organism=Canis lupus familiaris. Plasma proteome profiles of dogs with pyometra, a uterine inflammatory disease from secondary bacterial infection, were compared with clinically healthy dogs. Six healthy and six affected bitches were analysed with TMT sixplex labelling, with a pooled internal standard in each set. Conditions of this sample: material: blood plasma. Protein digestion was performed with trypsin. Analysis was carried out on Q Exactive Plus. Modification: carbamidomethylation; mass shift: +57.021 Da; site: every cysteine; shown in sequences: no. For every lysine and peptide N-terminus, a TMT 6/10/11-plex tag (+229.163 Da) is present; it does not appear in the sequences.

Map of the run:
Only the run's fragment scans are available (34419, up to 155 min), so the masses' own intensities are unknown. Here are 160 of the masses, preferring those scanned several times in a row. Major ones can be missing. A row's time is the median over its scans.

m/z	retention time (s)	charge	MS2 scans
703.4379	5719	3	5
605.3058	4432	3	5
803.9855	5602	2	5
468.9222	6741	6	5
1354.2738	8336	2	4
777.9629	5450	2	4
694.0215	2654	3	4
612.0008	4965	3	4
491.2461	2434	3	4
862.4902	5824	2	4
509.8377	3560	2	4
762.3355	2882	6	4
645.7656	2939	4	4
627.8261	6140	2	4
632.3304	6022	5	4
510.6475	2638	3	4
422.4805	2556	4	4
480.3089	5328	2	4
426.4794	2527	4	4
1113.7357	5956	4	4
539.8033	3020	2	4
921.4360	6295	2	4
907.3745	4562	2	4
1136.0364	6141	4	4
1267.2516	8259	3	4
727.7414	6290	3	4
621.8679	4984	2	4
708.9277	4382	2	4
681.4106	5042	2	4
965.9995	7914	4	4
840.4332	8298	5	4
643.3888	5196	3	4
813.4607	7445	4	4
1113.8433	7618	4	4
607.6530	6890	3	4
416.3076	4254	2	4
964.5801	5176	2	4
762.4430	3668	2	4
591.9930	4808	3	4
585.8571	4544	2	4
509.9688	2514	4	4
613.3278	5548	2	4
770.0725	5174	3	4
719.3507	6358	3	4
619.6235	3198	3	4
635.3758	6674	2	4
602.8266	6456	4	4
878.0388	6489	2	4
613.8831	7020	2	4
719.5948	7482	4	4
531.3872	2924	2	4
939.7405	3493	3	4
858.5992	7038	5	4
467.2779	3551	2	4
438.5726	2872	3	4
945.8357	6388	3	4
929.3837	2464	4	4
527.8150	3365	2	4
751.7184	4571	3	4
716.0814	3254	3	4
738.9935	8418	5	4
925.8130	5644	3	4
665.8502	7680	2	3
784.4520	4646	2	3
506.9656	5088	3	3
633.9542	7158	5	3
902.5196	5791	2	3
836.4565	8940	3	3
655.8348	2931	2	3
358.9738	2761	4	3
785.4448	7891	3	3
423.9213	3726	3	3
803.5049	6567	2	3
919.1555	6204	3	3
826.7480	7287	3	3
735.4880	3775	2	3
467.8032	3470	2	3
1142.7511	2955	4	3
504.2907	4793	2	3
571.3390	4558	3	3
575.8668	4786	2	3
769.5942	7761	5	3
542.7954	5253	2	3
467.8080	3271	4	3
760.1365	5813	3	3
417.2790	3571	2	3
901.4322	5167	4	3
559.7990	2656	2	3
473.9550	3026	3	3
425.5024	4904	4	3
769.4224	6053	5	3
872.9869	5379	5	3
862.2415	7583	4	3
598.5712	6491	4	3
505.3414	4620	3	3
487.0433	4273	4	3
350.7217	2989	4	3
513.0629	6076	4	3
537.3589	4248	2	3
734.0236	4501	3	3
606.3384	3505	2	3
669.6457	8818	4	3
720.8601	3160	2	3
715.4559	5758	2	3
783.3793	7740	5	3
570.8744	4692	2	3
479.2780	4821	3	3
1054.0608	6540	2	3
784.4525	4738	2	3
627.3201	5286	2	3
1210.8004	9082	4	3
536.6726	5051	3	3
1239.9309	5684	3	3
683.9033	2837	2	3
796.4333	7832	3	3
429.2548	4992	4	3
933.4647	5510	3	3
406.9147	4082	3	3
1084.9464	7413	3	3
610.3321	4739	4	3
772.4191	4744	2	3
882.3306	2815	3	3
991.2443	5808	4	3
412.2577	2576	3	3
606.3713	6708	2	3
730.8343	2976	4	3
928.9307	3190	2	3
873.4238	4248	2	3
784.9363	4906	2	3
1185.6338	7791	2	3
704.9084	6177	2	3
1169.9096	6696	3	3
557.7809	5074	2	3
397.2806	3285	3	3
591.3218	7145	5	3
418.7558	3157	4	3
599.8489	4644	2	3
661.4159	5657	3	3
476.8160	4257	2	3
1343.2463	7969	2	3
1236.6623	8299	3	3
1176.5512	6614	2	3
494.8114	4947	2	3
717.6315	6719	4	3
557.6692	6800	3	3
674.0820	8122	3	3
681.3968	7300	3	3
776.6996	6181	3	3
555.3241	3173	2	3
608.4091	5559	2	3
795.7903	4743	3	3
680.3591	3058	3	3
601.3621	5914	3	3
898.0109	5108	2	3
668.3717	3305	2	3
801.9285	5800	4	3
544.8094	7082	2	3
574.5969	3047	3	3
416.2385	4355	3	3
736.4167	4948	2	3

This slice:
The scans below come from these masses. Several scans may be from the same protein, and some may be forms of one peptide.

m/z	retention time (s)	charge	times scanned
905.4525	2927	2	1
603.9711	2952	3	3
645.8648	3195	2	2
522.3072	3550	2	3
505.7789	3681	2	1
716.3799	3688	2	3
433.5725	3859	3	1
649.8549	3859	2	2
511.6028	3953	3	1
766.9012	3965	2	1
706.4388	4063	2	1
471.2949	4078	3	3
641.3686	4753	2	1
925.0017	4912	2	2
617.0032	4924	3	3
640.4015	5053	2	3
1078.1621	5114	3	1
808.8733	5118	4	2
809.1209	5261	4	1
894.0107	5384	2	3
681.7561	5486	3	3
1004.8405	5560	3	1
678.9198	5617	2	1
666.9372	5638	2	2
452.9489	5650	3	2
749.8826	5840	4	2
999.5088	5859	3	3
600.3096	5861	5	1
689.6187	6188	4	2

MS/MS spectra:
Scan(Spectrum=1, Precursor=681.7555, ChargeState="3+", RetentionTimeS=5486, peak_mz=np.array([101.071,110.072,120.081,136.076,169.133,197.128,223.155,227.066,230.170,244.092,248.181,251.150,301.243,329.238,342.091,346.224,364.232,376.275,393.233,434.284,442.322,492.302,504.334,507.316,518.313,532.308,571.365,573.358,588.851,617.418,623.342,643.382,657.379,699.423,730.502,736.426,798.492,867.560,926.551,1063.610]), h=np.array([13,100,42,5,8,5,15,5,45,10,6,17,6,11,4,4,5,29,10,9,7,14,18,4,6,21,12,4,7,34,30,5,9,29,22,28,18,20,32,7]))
Assignment: VLEQVQHIHLLQK, confident, 99%
What each peak is: 110.072 = imm H, 230.170 = cleaved tag, 617.418 = y3, 926.551 = b6, 699.423 = b4, 376.275 = y1, 730.502 = y4, 532.308 = b7++, 867.560 = y5, 504.334 = y2, 798.492 = b5, 251.150 = int. HI, 223.155 = int. HI-CO, 101.071 = imm Q, 571.365 = b3, 329.238 = b1, 657.379 = b9++, 434.284 = y5++, 588.851 = b8++, 442.322 = b2, 1063.610 = b7, 301.243 = a1, 364.232 = int. IHL

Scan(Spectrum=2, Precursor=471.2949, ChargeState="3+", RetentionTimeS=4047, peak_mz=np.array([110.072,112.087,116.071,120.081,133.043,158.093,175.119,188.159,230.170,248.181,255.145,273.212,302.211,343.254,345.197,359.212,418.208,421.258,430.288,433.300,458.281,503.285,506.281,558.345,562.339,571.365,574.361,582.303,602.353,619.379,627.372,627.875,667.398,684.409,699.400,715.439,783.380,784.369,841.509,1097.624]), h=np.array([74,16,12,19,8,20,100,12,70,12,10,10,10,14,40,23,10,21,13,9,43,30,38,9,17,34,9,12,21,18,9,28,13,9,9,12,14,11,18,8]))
Assignment: DLLPPKDR, confident, 98%
What each peak is: 175.119 = y1, 230.170 = cleaved tag, 458.281 = b2, 345.197 = b1, 571.365 = b3, 421.258 = y5++, 158.093 = y1-NH3, 619.379 = b7++, 841.509 = y5, 112.087 = imm R-NH3, 430.288 = a2, 667.398 = int. PPKD

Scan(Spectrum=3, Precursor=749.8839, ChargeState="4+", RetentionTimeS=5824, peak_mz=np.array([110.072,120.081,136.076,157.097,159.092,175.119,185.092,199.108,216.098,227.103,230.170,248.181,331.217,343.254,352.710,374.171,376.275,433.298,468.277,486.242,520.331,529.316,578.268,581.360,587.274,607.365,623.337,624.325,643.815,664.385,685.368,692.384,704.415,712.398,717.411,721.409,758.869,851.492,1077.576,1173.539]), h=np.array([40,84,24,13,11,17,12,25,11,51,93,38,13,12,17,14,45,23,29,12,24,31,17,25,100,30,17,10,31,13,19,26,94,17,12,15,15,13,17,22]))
Assignment: THIMGSDSDIFTNIGTPEFPSSGK, confident, 99%
What each peak is: 587.274 = b9++, 704.415 = y5, 230.170 = cleaved tag, 120.081 = imm F, 227.103 = int. PE, 376.275 = y1, 110.072 = imm H, 643.815 = b10++, 607.365 = y4, 468.277 = b2, 199.108 = int. TP, 581.360 = b3, 520.331 = y3, 433.298 = y2, 1173.539 = b9, 712.398 = b4, 1077.576 = y8, 578.268 = b9-H2O++, 352.710 = y5++, 758.869 = b12-H2O++, 374.171 = int. PEF, 157.097 = int. PS-CO, 331.217 = b1, 851.492 = y6, 486.242 = b7++, 185.092 = int. PS, 216.098 = int. TN

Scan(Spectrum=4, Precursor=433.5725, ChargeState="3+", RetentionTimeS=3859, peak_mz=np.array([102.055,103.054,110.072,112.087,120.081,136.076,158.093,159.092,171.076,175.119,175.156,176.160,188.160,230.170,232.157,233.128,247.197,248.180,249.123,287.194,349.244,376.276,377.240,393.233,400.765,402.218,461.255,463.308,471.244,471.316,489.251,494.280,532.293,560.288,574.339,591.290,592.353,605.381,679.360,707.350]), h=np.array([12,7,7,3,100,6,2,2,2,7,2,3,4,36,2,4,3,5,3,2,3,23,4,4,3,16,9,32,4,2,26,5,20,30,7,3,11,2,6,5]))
Assignment: GDSAFESK, confident, 99%
What each peak is: 120.081 = imm F, 230.170 = cleaved tag, 463.308 = y2, 560.288 = b4, 489.251 = b3, 376.276 = y1, 532.293 = a4, 402.218 = b2, 102.055 = imm E, 592.353 = y3, 461.255 = a3, 574.339 = y3-H2O, 679.360 = a5, 707.350 = b5, 471.244 = b3-H2O, 232.157 = y2++, 287.194 = b1

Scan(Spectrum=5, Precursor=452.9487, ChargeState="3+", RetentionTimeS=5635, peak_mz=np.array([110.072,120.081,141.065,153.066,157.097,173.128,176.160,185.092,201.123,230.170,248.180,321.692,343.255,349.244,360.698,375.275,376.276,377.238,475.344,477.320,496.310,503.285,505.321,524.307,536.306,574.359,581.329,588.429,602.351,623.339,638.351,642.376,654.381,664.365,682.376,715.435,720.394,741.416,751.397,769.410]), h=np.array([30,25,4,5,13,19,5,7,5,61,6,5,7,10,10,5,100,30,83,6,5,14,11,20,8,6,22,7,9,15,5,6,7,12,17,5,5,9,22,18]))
Assignment: FFGTSIVK, confident, 99%
What each peak is: 376.276 = y1, 475.344 = y2, 230.170 = cleaved tag, 377.238 = b1, 120.081 = imm F, 581.329 = b3, 751.397 = b5-H2O, 524.307 = b2, 173.128 = int. SI-CO, 769.410 = b5, 682.376 = b4, 664.365 = b4-H2O, 349.244 = a1, 741.416 = a5, 588.429 = y3, 654.381 = a4, 496.310 = a2, 201.123 = int. SI

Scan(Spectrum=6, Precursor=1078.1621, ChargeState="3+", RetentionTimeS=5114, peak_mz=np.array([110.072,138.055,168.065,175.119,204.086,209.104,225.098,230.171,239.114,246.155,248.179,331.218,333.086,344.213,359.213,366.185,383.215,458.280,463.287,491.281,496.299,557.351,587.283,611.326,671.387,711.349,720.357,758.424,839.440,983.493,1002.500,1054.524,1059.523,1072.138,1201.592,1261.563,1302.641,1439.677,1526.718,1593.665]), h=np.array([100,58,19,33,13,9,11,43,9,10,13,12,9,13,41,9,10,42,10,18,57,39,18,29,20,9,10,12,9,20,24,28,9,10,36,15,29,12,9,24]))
Assignment: EVVNSEDGSDCGDLSHTFAGSLDDLHAR, confident, 99%
What each peak is: 110.072 = imm H, 496.299 = y4, 230.171 = cleaved tag, 458.280 = b2, 359.213 = b1, 557.351 = b3, 1201.592 = y11, 175.119 = y1, 611.326 = y5, 1302.641 = y12, 1054.524 = y10, 1002.500 = b7, 1593.665 = b13, 983.493 = y9, 671.387 = b4, 1261.563 = b10, 758.424 = b5, 331.218 = a1, 1439.677 = y13, 225.098 = int. SH, 720.357 = y13++, 1072.138 = prec-H2O+++, 246.155 = y2, 383.215 = y3, 366.185 = y3-NH3, 333.086 = int. DCG, 839.440 = y7, 1526.718 = y14, 1059.523 = b8, 239.114 = int. HT, 209.104 = int. HA, 711.349 = y13-H2O++

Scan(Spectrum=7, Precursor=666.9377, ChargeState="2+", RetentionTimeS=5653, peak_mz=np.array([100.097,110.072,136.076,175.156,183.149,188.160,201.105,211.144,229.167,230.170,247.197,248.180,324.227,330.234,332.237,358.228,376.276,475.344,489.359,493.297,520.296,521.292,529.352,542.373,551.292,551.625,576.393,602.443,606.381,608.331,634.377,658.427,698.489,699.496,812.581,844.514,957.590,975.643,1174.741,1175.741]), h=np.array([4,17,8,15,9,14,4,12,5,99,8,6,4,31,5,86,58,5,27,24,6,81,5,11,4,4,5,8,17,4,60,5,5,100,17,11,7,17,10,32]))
Assignment: QYLPLLK, confident, 99%
What each peak is: 699.496 = y4, 230.170 = cleaved tag, 358.228 = b1, 521.292 = b2, 634.377 = b3, 376.276 = y1, 330.234 = a1, 489.359 = y2, 493.297 = a2, 812.581 = y5, 606.381 = a3, 975.643 = y6, 211.144 = int. LP, 844.514 = b5, 183.149 = int. LP-CO, 136.076 = imm Y, 602.443 = y3, 957.590 = b6, 658.427 = prec-NH3++, 324.227 = int. LPL

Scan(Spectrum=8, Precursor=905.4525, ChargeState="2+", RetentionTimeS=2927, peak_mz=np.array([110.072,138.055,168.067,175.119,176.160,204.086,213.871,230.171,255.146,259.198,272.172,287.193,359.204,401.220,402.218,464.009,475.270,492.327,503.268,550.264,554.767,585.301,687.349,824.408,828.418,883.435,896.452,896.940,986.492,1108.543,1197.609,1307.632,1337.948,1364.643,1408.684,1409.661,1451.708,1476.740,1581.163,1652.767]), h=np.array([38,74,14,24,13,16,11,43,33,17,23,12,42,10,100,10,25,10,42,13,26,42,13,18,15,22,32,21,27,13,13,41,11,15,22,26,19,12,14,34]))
Assignment: GDTPSHGTGSVPESPR, confident, 99%
What each peak is: 402.218 = b2, 230.171 = cleaved tag, 585.301 = y5, 359.204 = y3, 503.268 = b3, 1307.632 = y13, 110.072 = imm H, 255.146 = y2-NH3, 896.452 = prec-H2O++, 986.492 = y10, 554.767 = b10-H2O++, 475.270 = a3, 175.119 = y1, 272.172 = y2, 1408.684 = y14, 896.940 = prec-NH3++, 1451.708 = b13, 824.408 = b6, 259.198 = a1, 828.418 = y8, 687.349 = b5, 287.193 = b1

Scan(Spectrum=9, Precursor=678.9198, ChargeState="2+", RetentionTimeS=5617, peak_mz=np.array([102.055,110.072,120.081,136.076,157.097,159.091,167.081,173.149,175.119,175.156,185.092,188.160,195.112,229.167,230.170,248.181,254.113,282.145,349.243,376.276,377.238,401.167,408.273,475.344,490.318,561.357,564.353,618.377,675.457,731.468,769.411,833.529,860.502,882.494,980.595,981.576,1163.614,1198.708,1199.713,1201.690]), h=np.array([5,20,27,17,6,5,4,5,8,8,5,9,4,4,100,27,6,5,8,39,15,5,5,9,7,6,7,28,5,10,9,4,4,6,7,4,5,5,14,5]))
The same neutral mass as scan 5, in a different charge state and at about the same time. Shared peaks include scan 5's b1, b5, y1 and y2.
Assignment: FFGTSIVK, confident, 99%
What each peak is: 230.170 = cleaved tag, 376.276 = y1, 120.081 = imm F, 377.238 = b1, 769.411 = b5, 475.344 = y2, 349.243 = a1, 980.595 = y7, 882.494 = b6, 675.457 = y4, 981.576 = b7, 833.529 = y6

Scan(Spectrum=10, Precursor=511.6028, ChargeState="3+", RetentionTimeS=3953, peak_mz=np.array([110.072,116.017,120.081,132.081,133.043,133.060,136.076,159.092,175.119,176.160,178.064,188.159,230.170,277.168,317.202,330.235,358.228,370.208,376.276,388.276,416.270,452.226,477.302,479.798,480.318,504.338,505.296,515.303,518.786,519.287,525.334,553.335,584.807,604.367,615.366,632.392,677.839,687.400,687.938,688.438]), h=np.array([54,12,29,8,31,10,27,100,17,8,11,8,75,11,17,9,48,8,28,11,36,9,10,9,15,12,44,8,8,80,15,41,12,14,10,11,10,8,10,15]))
Assignment: QFVTSSTTYNR, confident, 99%
What each peak is: 230.170 = cleaved tag, 358.228 = b1, 505.296 = b2, 120.081 = imm F, 136.076 = imm Y, 175.119 = y1, 604.367 = b3, 477.302 = a2, 452.226 = y3, 330.235 = a1, 687.400 = b4-H2O

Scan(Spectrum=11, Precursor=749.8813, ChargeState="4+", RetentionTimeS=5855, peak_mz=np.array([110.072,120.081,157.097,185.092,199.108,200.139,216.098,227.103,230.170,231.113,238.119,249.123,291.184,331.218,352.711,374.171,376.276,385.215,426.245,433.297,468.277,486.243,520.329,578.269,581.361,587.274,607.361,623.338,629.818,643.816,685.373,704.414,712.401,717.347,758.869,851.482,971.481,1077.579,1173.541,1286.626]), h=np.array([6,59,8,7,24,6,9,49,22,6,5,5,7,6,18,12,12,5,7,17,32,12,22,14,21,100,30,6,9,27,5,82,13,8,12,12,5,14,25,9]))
Same precursor as scan 3. Shared peaks include scan 3's y1, y2, y3, y4, y5, y5++, y6 and y8.
Assignment: THIMGSDSDIFTNIGTPEFPSSGK, confident, 99%
What each peak is: 587.274 = b9++, 704.414 = y5, 120.081 = imm F, 227.103 = int. PE, 468.277 = b2, 607.361 = y4, 643.816 = b10++, 1173.541 = b9, 199.108 = int. TP, 520.329 = y3, 230.170 = cleaved tag, 581.361 = b3, 352.711 = y5++, 433.297 = y2, 1077.579 = y8, 578.269 = b9-H2O++, 712.401 = b4, 376.276 = y1, 851.482 = y6, 758.869 = b12-H2O++, 486.243 = b7++, 374.171 = int. PEF, 1286.626 = b10, 216.098 = int. TN, 717.347 = b11++, 157.097 = int. PS-CO, 426.245 = y6++, 185.092 = int. PS, 291.184 = b3++, 110.072 = imm H, 231.113 = int. FT-H2O, 331.218 = b1, 249.123 = int. FT, 385.215 = b5++, 971.481 = b7

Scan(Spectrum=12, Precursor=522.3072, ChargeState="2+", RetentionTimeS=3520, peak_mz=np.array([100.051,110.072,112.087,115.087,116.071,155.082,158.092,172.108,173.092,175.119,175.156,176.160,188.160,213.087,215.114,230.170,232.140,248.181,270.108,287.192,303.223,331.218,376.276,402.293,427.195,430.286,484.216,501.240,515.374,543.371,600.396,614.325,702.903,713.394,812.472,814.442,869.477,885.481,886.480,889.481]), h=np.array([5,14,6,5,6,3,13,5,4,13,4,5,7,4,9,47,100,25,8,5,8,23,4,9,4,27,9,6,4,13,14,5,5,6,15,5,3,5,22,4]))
Assignment: TVIGPDGR, confident, 99%
What each peak is: 232.140 = y2, 230.170 = cleaved tag, 430.286 = b2, 331.218 = b1, 812.472 = b6, 600.396 = b4, 543.371 = b3, 175.119 = y1, 158.092 = y1-NH3, 215.114 = y2-NH3, 484.216 = y5-NH3, 402.293 = a2, 303.223 = a1, 270.108 = int. GPD, 501.240 = y5, 112.087 = imm R-NH3, 713.394 = y7, 614.325 = y6, 213.087 = int. PD, 427.195 = y4-NH3, 515.374 = a3, 155.082 = int. GP

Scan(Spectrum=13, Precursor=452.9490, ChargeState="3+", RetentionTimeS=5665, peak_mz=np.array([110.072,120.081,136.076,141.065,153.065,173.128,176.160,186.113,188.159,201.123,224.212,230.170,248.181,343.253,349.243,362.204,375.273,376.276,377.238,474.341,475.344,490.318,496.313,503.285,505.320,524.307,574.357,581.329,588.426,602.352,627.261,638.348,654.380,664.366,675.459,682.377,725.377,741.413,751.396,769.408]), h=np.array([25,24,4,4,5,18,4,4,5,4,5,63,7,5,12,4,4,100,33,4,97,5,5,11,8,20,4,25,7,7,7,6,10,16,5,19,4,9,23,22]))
The same neutral mass as scan 9, at another charge. Recurring here: scan 9's b1, b5, y1, y2 and y4.
Assignment: FFGTSIVK, confident, 99%
What each peak is: 376.276 = y1, 475.344 = y2, 230.170 = cleaved tag, 377.238 = b1, 581.329 = b3, 120.081 = imm F, 751.396 = b5-H2O, 769.408 = b5, 524.307 = b2, 682.377 = b4, 173.128 = int. SI-CO, 664.366 = b4-H2O, 349.243 = a1, 654.380 = a4, 741.413 = a5, 588.426 = y3, 496.313 = a2, 675.459 = y4, 201.123 = int. SI

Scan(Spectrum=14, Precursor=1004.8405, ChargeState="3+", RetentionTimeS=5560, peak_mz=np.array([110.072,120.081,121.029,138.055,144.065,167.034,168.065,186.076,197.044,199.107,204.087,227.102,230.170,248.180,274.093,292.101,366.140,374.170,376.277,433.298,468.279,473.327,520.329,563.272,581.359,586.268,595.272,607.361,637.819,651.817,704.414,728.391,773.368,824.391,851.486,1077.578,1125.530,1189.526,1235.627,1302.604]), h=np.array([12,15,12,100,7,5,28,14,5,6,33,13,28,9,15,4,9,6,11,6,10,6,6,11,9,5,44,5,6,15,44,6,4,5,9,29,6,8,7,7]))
Relative to scan 3, this peptide measures about 15.99 Da heavier. Shared peaks include that scan's b3, y1, y2, y3, y4, y5, y6 and y8. Moved by the same mass, divided by the ion's charge: scan 3's b4 to 728.391, b9 to 1189.526, b9++ to 595.272, b10++ to 651.817.
Assignment: THIM[+15.9949]GSDSDIFTNIGTPEFPSSGK, confident, 99%
What each peak is: 704.414 = y5, 595.272 = b9++, 1077.578 = y8, 230.170 = cleaved tag, 651.817 = b10++, 120.081 = imm F, 227.102 = int. PE, 110.072 = imm H, 376.277 = y1, 468.279 = b2, 581.359 = b3, 851.486 = y6, 1189.526 = b9, 1235.627 = y10, 1302.604 = b10, 1125.530 = b9-CH4SO, 199.107 = int. TP, 433.298 = y2, 520.329 = y3, 728.391 = b4, 374.170 = int. PEF, 824.391 = b13-NH3++, 607.361 = y4, 586.268 = b9-H2O++

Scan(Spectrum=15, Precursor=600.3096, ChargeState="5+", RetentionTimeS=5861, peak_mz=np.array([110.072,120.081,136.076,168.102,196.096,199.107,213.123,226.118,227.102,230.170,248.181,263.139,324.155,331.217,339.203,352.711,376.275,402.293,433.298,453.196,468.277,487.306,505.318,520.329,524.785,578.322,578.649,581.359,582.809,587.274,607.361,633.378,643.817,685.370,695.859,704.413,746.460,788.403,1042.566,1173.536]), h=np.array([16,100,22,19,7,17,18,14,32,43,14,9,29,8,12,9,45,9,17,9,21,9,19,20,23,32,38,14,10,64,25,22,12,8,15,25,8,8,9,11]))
Assignment: THIMGSDSDIFTNIGTPEFPSSGK via the M+1 peak, probable, 90%
What each peak is: 120.081 = imm F, 587.274 = b9++, 376.275 = y1, 230.170 = cleaved tag, 227.102 = int. PE, 607.361 = y4, 704.413 = y5, 468.277 = b2, 520.329 = y3, 199.107 = int. TP, 433.298 = y2, 110.072 = imm H, 581.359 = b3, 643.817 = b10++, 1173.536 = b9, 352.711 = y5++, 331.217 = b1

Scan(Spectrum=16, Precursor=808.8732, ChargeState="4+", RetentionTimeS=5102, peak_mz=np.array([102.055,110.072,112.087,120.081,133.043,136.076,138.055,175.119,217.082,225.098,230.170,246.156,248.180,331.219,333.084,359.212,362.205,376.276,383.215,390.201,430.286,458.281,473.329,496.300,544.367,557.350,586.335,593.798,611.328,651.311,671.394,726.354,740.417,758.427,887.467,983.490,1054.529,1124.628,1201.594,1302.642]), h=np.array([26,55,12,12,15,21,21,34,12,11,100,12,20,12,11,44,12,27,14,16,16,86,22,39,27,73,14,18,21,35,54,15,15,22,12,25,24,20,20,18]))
Same neutral mass as scan 6, in a different charge state and at about the same time. The peaks in common include that scan's y2, y3, y4, y5, y9, y10, y11 and y12.
Assignment: EVVNSEDGSDCGDLSHTFAGSLDDLHAR, confident, 99%
What each peak is: 230.170 = cleaved tag, 458.281 = b2, 557.350 = b3, 110.072 = imm H, 671.394 = b4, 359.212 = b1, 496.300 = y4, 175.119 = y1, 102.055 = imm E, 983.490 = y9, 1054.529 = y10, 758.427 = b5, 611.328 = y5, 1201.594 = y11, 1302.642 = y12, 430.286 = a2, 133.043 = imm C(cam), 740.417 = b5-H2O, 726.354 = y6, 383.215 = y3, 331.219 = a1, 887.467 = b6, 120.081 = imm F, 112.087 = imm R-NH3, 246.156 = y2, 217.082 = int. SE, 333.084 = int. DCG, 225.098 = int. SH

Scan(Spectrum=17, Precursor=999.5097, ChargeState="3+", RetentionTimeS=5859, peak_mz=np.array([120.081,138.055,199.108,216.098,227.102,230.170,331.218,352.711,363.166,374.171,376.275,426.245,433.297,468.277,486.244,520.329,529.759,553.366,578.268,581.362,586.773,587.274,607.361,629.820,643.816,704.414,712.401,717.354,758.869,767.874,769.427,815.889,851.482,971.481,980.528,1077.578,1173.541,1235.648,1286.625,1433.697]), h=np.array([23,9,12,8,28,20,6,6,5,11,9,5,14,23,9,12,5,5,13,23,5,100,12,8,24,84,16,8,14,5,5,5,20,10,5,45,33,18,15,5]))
Same neutral mass as scan 3, at another charge. Recurring here: scan 3's y1, y2, y3, y4, y5, y5++, y6 and y8.
Assignment: THIMGSDSDIFTNIGTPEFPSSGK, confident, 99%
What each peak is: 587.274 = b9++, 704.414 = y5, 1077.578 = y8, 1173.541 = b9, 227.102 = int. PE, 643.816 = b10++, 120.081 = imm F, 468.277 = b2, 581.362 = b3, 230.170 = cleaved tag, 851.482 = y6, 1235.648 = y10, 712.401 = b4, 1286.625 = b10, 433.297 = y2, 758.869 = b12-H2O++, 578.268 = b9-H2O++, 520.329 = y3, 607.361 = y4, 199.108 = int. TP, 374.171 = int. PEF, 971.481 = b7, 376.275 = y1, 486.244 = b7++, 216.098 = int. TN, 717.354 = b11++, 352.711 = y5++, 331.218 = b1, 767.874 = b12++, 553.366 = a3, 1433.697 = b11, 815.889 = b13-H2O++, 363.166 = int. FTN, 426.245 = y6++, 769.427 = b5, 980.528 = y7, 529.759 = b8++

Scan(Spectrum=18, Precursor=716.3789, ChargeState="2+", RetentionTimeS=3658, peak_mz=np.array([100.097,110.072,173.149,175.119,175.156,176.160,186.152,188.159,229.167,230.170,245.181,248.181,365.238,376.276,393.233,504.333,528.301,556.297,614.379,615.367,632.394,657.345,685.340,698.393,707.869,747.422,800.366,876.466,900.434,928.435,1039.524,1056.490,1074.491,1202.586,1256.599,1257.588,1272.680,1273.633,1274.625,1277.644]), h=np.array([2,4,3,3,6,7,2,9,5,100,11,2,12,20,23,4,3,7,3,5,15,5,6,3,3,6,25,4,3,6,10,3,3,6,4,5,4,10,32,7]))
Assignment: YYEDQQK, confident, 99%
What each peak is: 230.170 = cleaved tag, 800.366 = b4, 393.233 = b1, 376.276 = y1, 632.394 = y3, 365.238 = a1, 1039.524 = y6, 556.297 = b2, 928.435 = b5, 747.422 = y4, 685.340 = b3, 615.367 = y3-NH3, 657.345 = a3, 504.333 = y2, 876.466 = y5, 528.301 = a2, 707.869 = prec-NH3++, 614.379 = y3-H2O, 1056.490 = b6, 900.434 = a5

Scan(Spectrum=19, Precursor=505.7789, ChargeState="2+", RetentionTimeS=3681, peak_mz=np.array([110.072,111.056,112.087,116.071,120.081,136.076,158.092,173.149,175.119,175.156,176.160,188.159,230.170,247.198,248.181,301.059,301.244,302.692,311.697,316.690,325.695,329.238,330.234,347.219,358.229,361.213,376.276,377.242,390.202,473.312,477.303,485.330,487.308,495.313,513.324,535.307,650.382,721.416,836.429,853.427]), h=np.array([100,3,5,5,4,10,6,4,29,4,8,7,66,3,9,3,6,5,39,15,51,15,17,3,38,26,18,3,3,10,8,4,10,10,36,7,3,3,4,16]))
Assignment: FTGVSDR, probable, 90%
What each peak is: 230.170 = cleaved tag, 175.119 = y1, 535.307 = b3, 158.092 = y1-NH3, 112.087 = imm R-NH3, 836.429 = b6, 120.081 = imm F, 721.416 = b5, 377.242 = b1

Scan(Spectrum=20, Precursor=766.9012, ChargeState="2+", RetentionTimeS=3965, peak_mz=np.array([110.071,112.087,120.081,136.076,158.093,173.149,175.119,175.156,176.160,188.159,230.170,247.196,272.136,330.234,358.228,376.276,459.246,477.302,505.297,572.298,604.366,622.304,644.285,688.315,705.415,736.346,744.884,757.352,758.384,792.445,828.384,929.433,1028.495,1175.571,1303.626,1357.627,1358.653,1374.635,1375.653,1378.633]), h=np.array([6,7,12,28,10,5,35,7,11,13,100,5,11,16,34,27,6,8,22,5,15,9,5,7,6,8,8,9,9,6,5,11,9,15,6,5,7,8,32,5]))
Same neutral mass as scan 10, in a different charge state and at about the same time. Shared peaks include that scan's b1, b2, b3 and y1.
Assignment: QFVTSSTTYNR, confident, 99%
What each peak is: 230.170 = cleaved tag, 175.119 = y1, 358.228 = b1, 136.076 = imm Y, 505.297 = b2, 330.234 = a1, 1175.571 = y10, 604.366 = b3, 120.081 = imm F, 929.433 = y8, 272.136 = y2-NH3, 158.093 = y1-NH3, 1028.495 = y9, 758.384 = prec-NH3++, 477.302 = a2, 112.087 = imm R-NH3, 705.415 = b4, 792.445 = b5, 828.384 = y7

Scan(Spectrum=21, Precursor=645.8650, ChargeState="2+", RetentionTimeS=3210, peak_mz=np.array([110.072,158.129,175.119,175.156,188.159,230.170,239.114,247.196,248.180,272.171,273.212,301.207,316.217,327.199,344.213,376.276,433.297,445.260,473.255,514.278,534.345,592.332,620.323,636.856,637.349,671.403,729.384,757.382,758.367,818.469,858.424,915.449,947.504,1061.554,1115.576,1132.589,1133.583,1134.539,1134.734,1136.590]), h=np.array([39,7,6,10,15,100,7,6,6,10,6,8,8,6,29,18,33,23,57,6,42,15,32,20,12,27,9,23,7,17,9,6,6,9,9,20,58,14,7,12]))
Assignment: NEFHTGK, confident, 99%
What each peak is: 230.170 = cleaved tag, 473.255 = b2, 534.345 = y3, 110.072 = imm H, 433.297 = y2, 620.323 = b3, 344.213 = b1, 671.403 = y4, 445.260 = a2, 757.382 = b4, 636.856 = prec-H2O++, 376.276 = y1, 818.469 = y5, 592.332 = a3, 637.349 = prec-NH3++, 858.424 = b5, 729.384 = a4, 316.217 = a1, 239.114 = int. HT, 327.199 = y4-H2O++, 915.449 = b6

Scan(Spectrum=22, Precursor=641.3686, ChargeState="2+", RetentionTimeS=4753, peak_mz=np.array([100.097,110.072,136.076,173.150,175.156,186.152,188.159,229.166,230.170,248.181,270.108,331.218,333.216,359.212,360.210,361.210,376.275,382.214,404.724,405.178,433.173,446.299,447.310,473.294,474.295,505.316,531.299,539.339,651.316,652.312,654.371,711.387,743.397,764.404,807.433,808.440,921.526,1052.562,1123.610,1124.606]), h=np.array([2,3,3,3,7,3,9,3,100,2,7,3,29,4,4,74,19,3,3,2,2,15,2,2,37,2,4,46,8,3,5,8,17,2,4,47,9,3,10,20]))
Assignment: MLPGDYK, confident, 99%
What each peak is: 230.170 = cleaved tag, 361.210 = b1, 808.440 = y5, 539.339 = y2, 474.295 = b2, 333.216 = a1, 376.275 = y1, 743.397 = b5, 446.299 = a2, 921.526 = y6, 711.387 = y4, 270.108 = int. PGD, 654.371 = y3, 136.076 = imm Y, 404.724 = y5++, 433.173 = int. PGDY

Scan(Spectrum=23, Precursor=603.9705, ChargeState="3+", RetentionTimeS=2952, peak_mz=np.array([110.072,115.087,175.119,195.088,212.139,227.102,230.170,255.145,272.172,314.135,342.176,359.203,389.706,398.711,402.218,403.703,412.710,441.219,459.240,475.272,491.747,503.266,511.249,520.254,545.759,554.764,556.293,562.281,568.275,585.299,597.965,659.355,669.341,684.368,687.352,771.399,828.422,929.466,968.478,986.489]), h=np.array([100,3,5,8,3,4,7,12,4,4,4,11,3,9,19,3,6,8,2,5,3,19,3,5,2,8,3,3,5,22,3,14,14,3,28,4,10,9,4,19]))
Same neutral mass as scan 8, in a different charge state and at about the same time. Shared peaks include that scan's b3, b5, y1, y2, y3, y5, y8 and y10.
Assignment: GDTPSHGTGSVPESPR, confident, 99%
What each peak is: 110.072 = imm H, 687.352 = b5, 585.299 = y5, 402.218 = b2, 986.489 = y10, 503.266 = b3, 659.355 = a5, 669.341 = b5-H2O, 255.145 = y2-NH3, 359.203 = y3, 828.422 = y8, 929.466 = y9, 441.219 = b7++, 554.764 = b10-H2O++, 195.088 = int. HG, 230.170 = cleaved tag, 412.710 = b6++, 175.119 = y1, 568.275 = y5-NH3, 475.272 = a3, 520.254 = b9++, 314.135 = int. DTP, 968.478 = y10-H2O, 342.176 = y3-NH3, 272.172 = y2, 771.399 = y7, 227.102 = int. PE, 684.368 = y6, 403.703 = b6-H2O++, 491.747 = b8++, 562.281 = y11++, 511.249 = b9-H2O++, 597.965 = prec-H2O+++

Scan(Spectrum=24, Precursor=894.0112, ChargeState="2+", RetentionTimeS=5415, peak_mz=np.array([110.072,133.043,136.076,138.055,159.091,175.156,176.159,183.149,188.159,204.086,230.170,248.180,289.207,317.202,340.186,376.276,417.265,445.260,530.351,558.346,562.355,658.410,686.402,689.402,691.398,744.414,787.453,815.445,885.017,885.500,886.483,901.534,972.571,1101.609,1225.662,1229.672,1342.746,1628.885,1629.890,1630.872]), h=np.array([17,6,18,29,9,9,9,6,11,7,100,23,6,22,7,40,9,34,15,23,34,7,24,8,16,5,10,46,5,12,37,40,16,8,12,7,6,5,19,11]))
Assignment: SQLQEAPLEWK, confident, 99%
What each peak is: 230.170 = cleaved tag, 815.445 = b5, 901.534 = y5, 376.276 = y1, 886.483 = b6, 445.260 = b2, 562.355 = y2, 686.402 = b4, 558.346 = b3, 317.202 = b1, 691.398 = y3, 972.571 = y6, 530.351 = a3, 885.500 = prec-NH3++, 1225.662 = b9, 787.453 = y4-NH3, 417.265 = a2, 159.091 = imm W, 1101.609 = y7, 658.410 = a4, 340.186 = int. PLE, 1229.672 = y8, 289.207 = a1, 1342.746 = y9

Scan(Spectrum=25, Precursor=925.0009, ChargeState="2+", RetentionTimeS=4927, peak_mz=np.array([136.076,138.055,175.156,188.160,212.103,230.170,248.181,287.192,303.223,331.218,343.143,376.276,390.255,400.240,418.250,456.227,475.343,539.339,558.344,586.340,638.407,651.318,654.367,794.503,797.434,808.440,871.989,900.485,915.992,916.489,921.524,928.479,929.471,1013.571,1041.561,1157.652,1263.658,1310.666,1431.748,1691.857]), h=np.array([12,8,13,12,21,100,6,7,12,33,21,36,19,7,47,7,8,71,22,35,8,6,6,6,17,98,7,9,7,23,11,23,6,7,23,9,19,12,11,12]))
Relative to scan 22, the neutral mass is about 567.26 Da heavier. The peaks in common include that scan's y1, y2, y3, y5 and y6. Moved by the same mass: scan 22's b1 to 928.479 (b7 here), b2 to 1041.561 (b8 here), b5 to 1310.666 (b11 here).
Assignment: TSPAPNMLPGDYK, confident, 99%
What each peak is: 230.170 = cleaved tag, 808.440 = y5, 539.339 = y2, 418.250 = b2, 376.276 = y1, 586.340 = b4, 331.218 = b1, 928.479 = b7, 1041.561 = b8, 916.489 = prec-NH3++, 558.344 = a4, 343.143 = int. PNM, 212.103 = int. PN, 1263.658 = y9, 390.255 = a2, 797.434 = b6, 303.223 = a1, 1310.666 = b11, 136.076 = imm Y, 921.524 = y6, 1431.748 = y11, 900.485 = a7, 1013.571 = a8, 400.240 = b2-H2O, 915.992 = prec-H2O++, 456.227 = int. PNML, 654.367 = y3

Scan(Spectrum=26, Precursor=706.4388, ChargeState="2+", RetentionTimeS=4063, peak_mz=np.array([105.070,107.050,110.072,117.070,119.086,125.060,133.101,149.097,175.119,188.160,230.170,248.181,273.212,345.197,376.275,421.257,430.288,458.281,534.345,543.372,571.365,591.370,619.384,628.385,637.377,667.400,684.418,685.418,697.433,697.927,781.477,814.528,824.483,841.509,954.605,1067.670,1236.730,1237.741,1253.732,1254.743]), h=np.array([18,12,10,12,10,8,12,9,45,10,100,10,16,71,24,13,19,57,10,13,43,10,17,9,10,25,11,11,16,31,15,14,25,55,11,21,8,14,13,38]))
Same neutral mass as scan 2, in a different charge state and at about the same time. The peaks in common include scan 2's b1, b2, b3, b7++, y1, y5 and y5++.
Assignment: DLLPPKDR, probable, 90%
What each peak is: 230.170 = cleaved tag, 345.197 = b1, 458.281 = b2, 841.509 = y5, 175.119 = y1, 571.365 = b3, 697.927 = prec-NH3++, 667.400 = int. PPKD, 824.483 = y5-NH3, 1067.670 = y7, 430.288 = a2, 619.384 = b7++, 697.433 = prec-H2O++, 1237.741 = b7, 543.372 = a3, 421.257 = y5++, 954.605 = y6, 534.345 = y7++

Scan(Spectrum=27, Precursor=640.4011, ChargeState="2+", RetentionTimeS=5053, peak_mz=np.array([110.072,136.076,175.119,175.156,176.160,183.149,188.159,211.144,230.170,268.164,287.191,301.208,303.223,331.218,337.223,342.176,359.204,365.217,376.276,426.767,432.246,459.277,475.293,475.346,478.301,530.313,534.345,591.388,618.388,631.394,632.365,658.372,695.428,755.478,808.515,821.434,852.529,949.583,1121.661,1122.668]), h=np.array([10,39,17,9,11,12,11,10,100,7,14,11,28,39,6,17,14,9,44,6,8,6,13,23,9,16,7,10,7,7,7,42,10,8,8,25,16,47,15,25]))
Assignment: TPPGILLPSR, confident, 99%
What each peak is: 230.170 = cleaved tag, 949.583 = y9, 331.218 = b1, 303.223 = a1, 175.119 = y1, 342.176 = y3-NH3, 852.529 = y8, 359.204 = y3, 475.293 = y9++, 695.428 = b5, 591.388 = int. PPGILL, 365.217 = int. PPGI, 478.301 = int. PPGIL, 808.515 = b6, 755.478 = y7, 268.164 = int. PGI, 631.394 = prec-H2O++, 426.767 = y8++

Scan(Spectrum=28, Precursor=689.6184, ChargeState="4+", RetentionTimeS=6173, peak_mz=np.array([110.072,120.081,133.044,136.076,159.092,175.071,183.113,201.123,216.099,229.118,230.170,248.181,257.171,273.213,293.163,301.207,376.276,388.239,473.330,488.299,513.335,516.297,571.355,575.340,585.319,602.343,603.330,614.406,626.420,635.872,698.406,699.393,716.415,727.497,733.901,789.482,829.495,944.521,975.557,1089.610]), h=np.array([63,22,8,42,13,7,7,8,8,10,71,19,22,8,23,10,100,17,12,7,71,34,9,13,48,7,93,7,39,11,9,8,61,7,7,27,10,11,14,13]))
Assignment: not identified

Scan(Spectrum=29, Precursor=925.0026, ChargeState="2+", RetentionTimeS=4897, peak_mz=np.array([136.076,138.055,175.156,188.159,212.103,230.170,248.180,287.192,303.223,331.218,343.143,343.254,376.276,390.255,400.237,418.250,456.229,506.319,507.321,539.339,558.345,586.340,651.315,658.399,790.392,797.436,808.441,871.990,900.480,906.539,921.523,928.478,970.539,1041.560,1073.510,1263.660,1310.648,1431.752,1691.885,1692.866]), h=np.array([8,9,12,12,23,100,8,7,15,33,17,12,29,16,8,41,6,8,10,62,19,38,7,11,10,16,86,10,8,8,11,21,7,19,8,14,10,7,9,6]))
Same precursor as scan 25. Shared peaks include that scan's b7, b8, y1, y2, y5, y6, y9 and y11.
Assignment: TSPAPNMLPGDYK, confident, 99%
What each peak is: 230.170 = cleaved tag, 808.441 = y5, 539.339 = y2, 418.250 = b2, 586.340 = b4, 331.218 = b1, 376.276 = y1, 212.103 = int. PN, 928.478 = b7, 1041.560 = b8, 558.345 = a4, 343.143 = int. PNM, 390.255 = a2, 797.436 = b6, 303.223 = a1, 1263.660 = y9, 921.523 = y6, 900.480 = a7, 136.076 = imm Y, 400.237 = b2-H2O, 1431.752 = y11, 456.229 = int. PNML

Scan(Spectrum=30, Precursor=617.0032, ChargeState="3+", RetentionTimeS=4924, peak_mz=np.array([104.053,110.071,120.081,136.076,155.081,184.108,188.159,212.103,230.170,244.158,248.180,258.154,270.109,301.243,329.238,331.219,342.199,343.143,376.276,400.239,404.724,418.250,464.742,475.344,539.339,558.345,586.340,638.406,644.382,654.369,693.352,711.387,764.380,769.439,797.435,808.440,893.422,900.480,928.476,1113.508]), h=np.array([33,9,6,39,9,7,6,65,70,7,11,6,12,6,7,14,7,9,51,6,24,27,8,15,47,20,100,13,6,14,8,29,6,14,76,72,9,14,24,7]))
The same neutral mass as scan 25, in a different charge state and at about the same time. The peaks in common include scan 25's b2, b4, b6, b7, y1, y2, y3 and y5.
Assignment: TSPAPNMLPGDYK, confident, 99%
What each peak is: 586.340 = b4, 797.435 = b6, 808.440 = y5, 230.170 = cleaved tag, 212.103 = int. PN, 376.276 = y1, 539.339 = y2, 136.076 = imm Y, 104.053 = imm M, 711.387 = y4, 418.250 = b2, 928.476 = b7, 404.724 = y5++, 558.345 = a4, 900.480 = a7, 769.439 = a6, 331.219 = b1, 654.369 = y3, 270.109 = int. PGD, 155.081 = int. PG, 343.143 = int. PNM, 184.108 = int. PN-CO, 400.239 = b2-H2O

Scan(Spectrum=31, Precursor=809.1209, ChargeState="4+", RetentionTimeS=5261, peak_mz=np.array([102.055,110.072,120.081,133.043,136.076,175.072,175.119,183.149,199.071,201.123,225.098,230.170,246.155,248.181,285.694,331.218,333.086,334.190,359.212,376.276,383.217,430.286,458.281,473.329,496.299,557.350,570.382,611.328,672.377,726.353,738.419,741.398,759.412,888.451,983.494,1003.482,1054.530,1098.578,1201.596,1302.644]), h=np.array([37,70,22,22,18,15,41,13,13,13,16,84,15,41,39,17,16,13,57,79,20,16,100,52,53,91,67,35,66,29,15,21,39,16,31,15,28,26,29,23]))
Compared with scan 6, the neutral mass is about 0.99 Da heavier. Recurring here: that scan's y2, y3, y4, y5, y9, y10, y11 and y12. Moved by the same mass: that scan's b4 to 672.377, b5 to 759.412, b7 to 1003.482.
Assignment: EVVN[+0.9840]SEDGSDCGDLSHTFAGSLDDLHAR, confident, 99%
What each peak is: 458.281 = b2, 557.350 = b3, 230.170 = cleaved tag, 110.072 = imm H, 672.377 = b4, 359.212 = b1, 496.299 = y4, 175.119 = y1, 759.412 = b5, 102.055 = imm E, 611.328 = y5, 983.494 = y9, 726.353 = y6, 1201.596 = y11, 1054.530 = y10, 1302.644 = y12, 133.043 = imm C(cam), 120.081 = imm F, 741.398 = b5-H2O, 383.217 = y3, 331.218 = a1, 225.098 = int. SH, 430.286 = a2, 333.086 = int. DCG, 888.451 = b6, 246.155 = y2, 1003.482 = b7, 201.123 = int. LS

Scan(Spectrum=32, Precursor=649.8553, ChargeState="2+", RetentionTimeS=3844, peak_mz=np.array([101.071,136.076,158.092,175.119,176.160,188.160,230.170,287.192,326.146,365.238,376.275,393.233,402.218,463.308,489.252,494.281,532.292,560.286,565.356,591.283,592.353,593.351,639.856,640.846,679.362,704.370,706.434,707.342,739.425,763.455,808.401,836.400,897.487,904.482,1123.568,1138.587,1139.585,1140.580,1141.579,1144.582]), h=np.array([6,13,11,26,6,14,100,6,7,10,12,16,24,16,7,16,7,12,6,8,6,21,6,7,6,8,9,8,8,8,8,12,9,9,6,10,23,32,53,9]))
The same neutral mass as scan 4, at another charge and at about the same time. Shared peaks include that scan's b1, b2, b3, b4, y1, y2 and y3.
Assignment: GDSAFESK, confident, 99%
What each peak is: 230.170 = cleaved tag, 402.218 = b2, 463.308 = y2, 836.400 = b6, 560.286 = b4, 376.275 = y1, 897.487 = y6, 808.401 = a6, 739.425 = y4, 489.252 = b3, 532.292 = a4, 640.846 = prec-H2O++, 592.353 = y3, 287.192 = b1

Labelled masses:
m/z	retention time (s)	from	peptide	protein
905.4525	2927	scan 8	GDTPSHGTGSVPESPR	FGA
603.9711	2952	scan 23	GDTPSHGTGSVPESPR	FGA
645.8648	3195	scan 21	NEFHTGK	FGA
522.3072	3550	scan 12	TVIGPDGR	FGA
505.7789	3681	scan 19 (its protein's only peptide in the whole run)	FTGVSDR	Ig-like domain-containing protein (A0A8I3RZG8) (rests on one peptide)
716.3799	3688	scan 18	YYEDQQK	FGA
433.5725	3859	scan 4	GDSAFESK	FGA
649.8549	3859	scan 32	GDSAFESK	FGA
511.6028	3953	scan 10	QFVTSSTTYNR	FGA
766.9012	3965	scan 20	QFVTSSTTYNR	FGA
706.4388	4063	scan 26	DLLPPKDR	FGA
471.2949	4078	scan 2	DLLPPKDR	FGA
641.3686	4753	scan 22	MLPGDYK	FGA
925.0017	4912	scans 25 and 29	TSPAPNMLPGDYK	FGA
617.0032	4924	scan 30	TSPAPNMLPGDYK	FGA
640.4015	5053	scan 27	TPPGILLPSR	FGA
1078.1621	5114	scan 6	EVVNSEDGSDCGDLSHTFAGSLDDLHAR	FGA
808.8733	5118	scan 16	EVVNSEDGSDCGDLSHTFAGSLDDLHAR	FGA
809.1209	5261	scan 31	EVVN[+0.9840]SEDGSDCGDLSHTFAGSLDDLHAR	FGA
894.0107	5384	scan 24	SQLQEAPLEWK	FGA
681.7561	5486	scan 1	VLEQVQHIHLLQK	FGA
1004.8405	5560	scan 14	THIM[+15.9949]GSDSDIFTNIGTPEFPSSGK	FGA
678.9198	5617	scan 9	FFGTSIVK	FGA
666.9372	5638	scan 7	QYLPLLK	FGA
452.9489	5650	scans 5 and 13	FFGTSIVK	FGA
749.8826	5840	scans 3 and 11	THIMGSDSDIFTNIGTPEFPSSGK	FGA
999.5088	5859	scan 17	THIMGSDSDIFTNIGTPEFPSSGK	FGA
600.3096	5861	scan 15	THIMGSDSDIFTNIGTPEFPSSGK via the M+1 peak	FGA
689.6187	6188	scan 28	not assigned	-

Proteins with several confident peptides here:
- Scans 1, 2, 3, 4, 5, 6, 7, 8, 9, 10, 11, 12, 13, 14, 15, 16, 17, 18, 20, 21, 22, 23, 24, 25, 26, 27, 29, 30, 31 and 32: 16 peptides of Fibrinogen alpha chain (FGA, A0A8I3NBI4). These scans cover residues 145-157, 196-202, 211-249, 272-287, 476-482, 518-525, 531-558, 565-582, 589-612 and 619-637 of its 907 residues.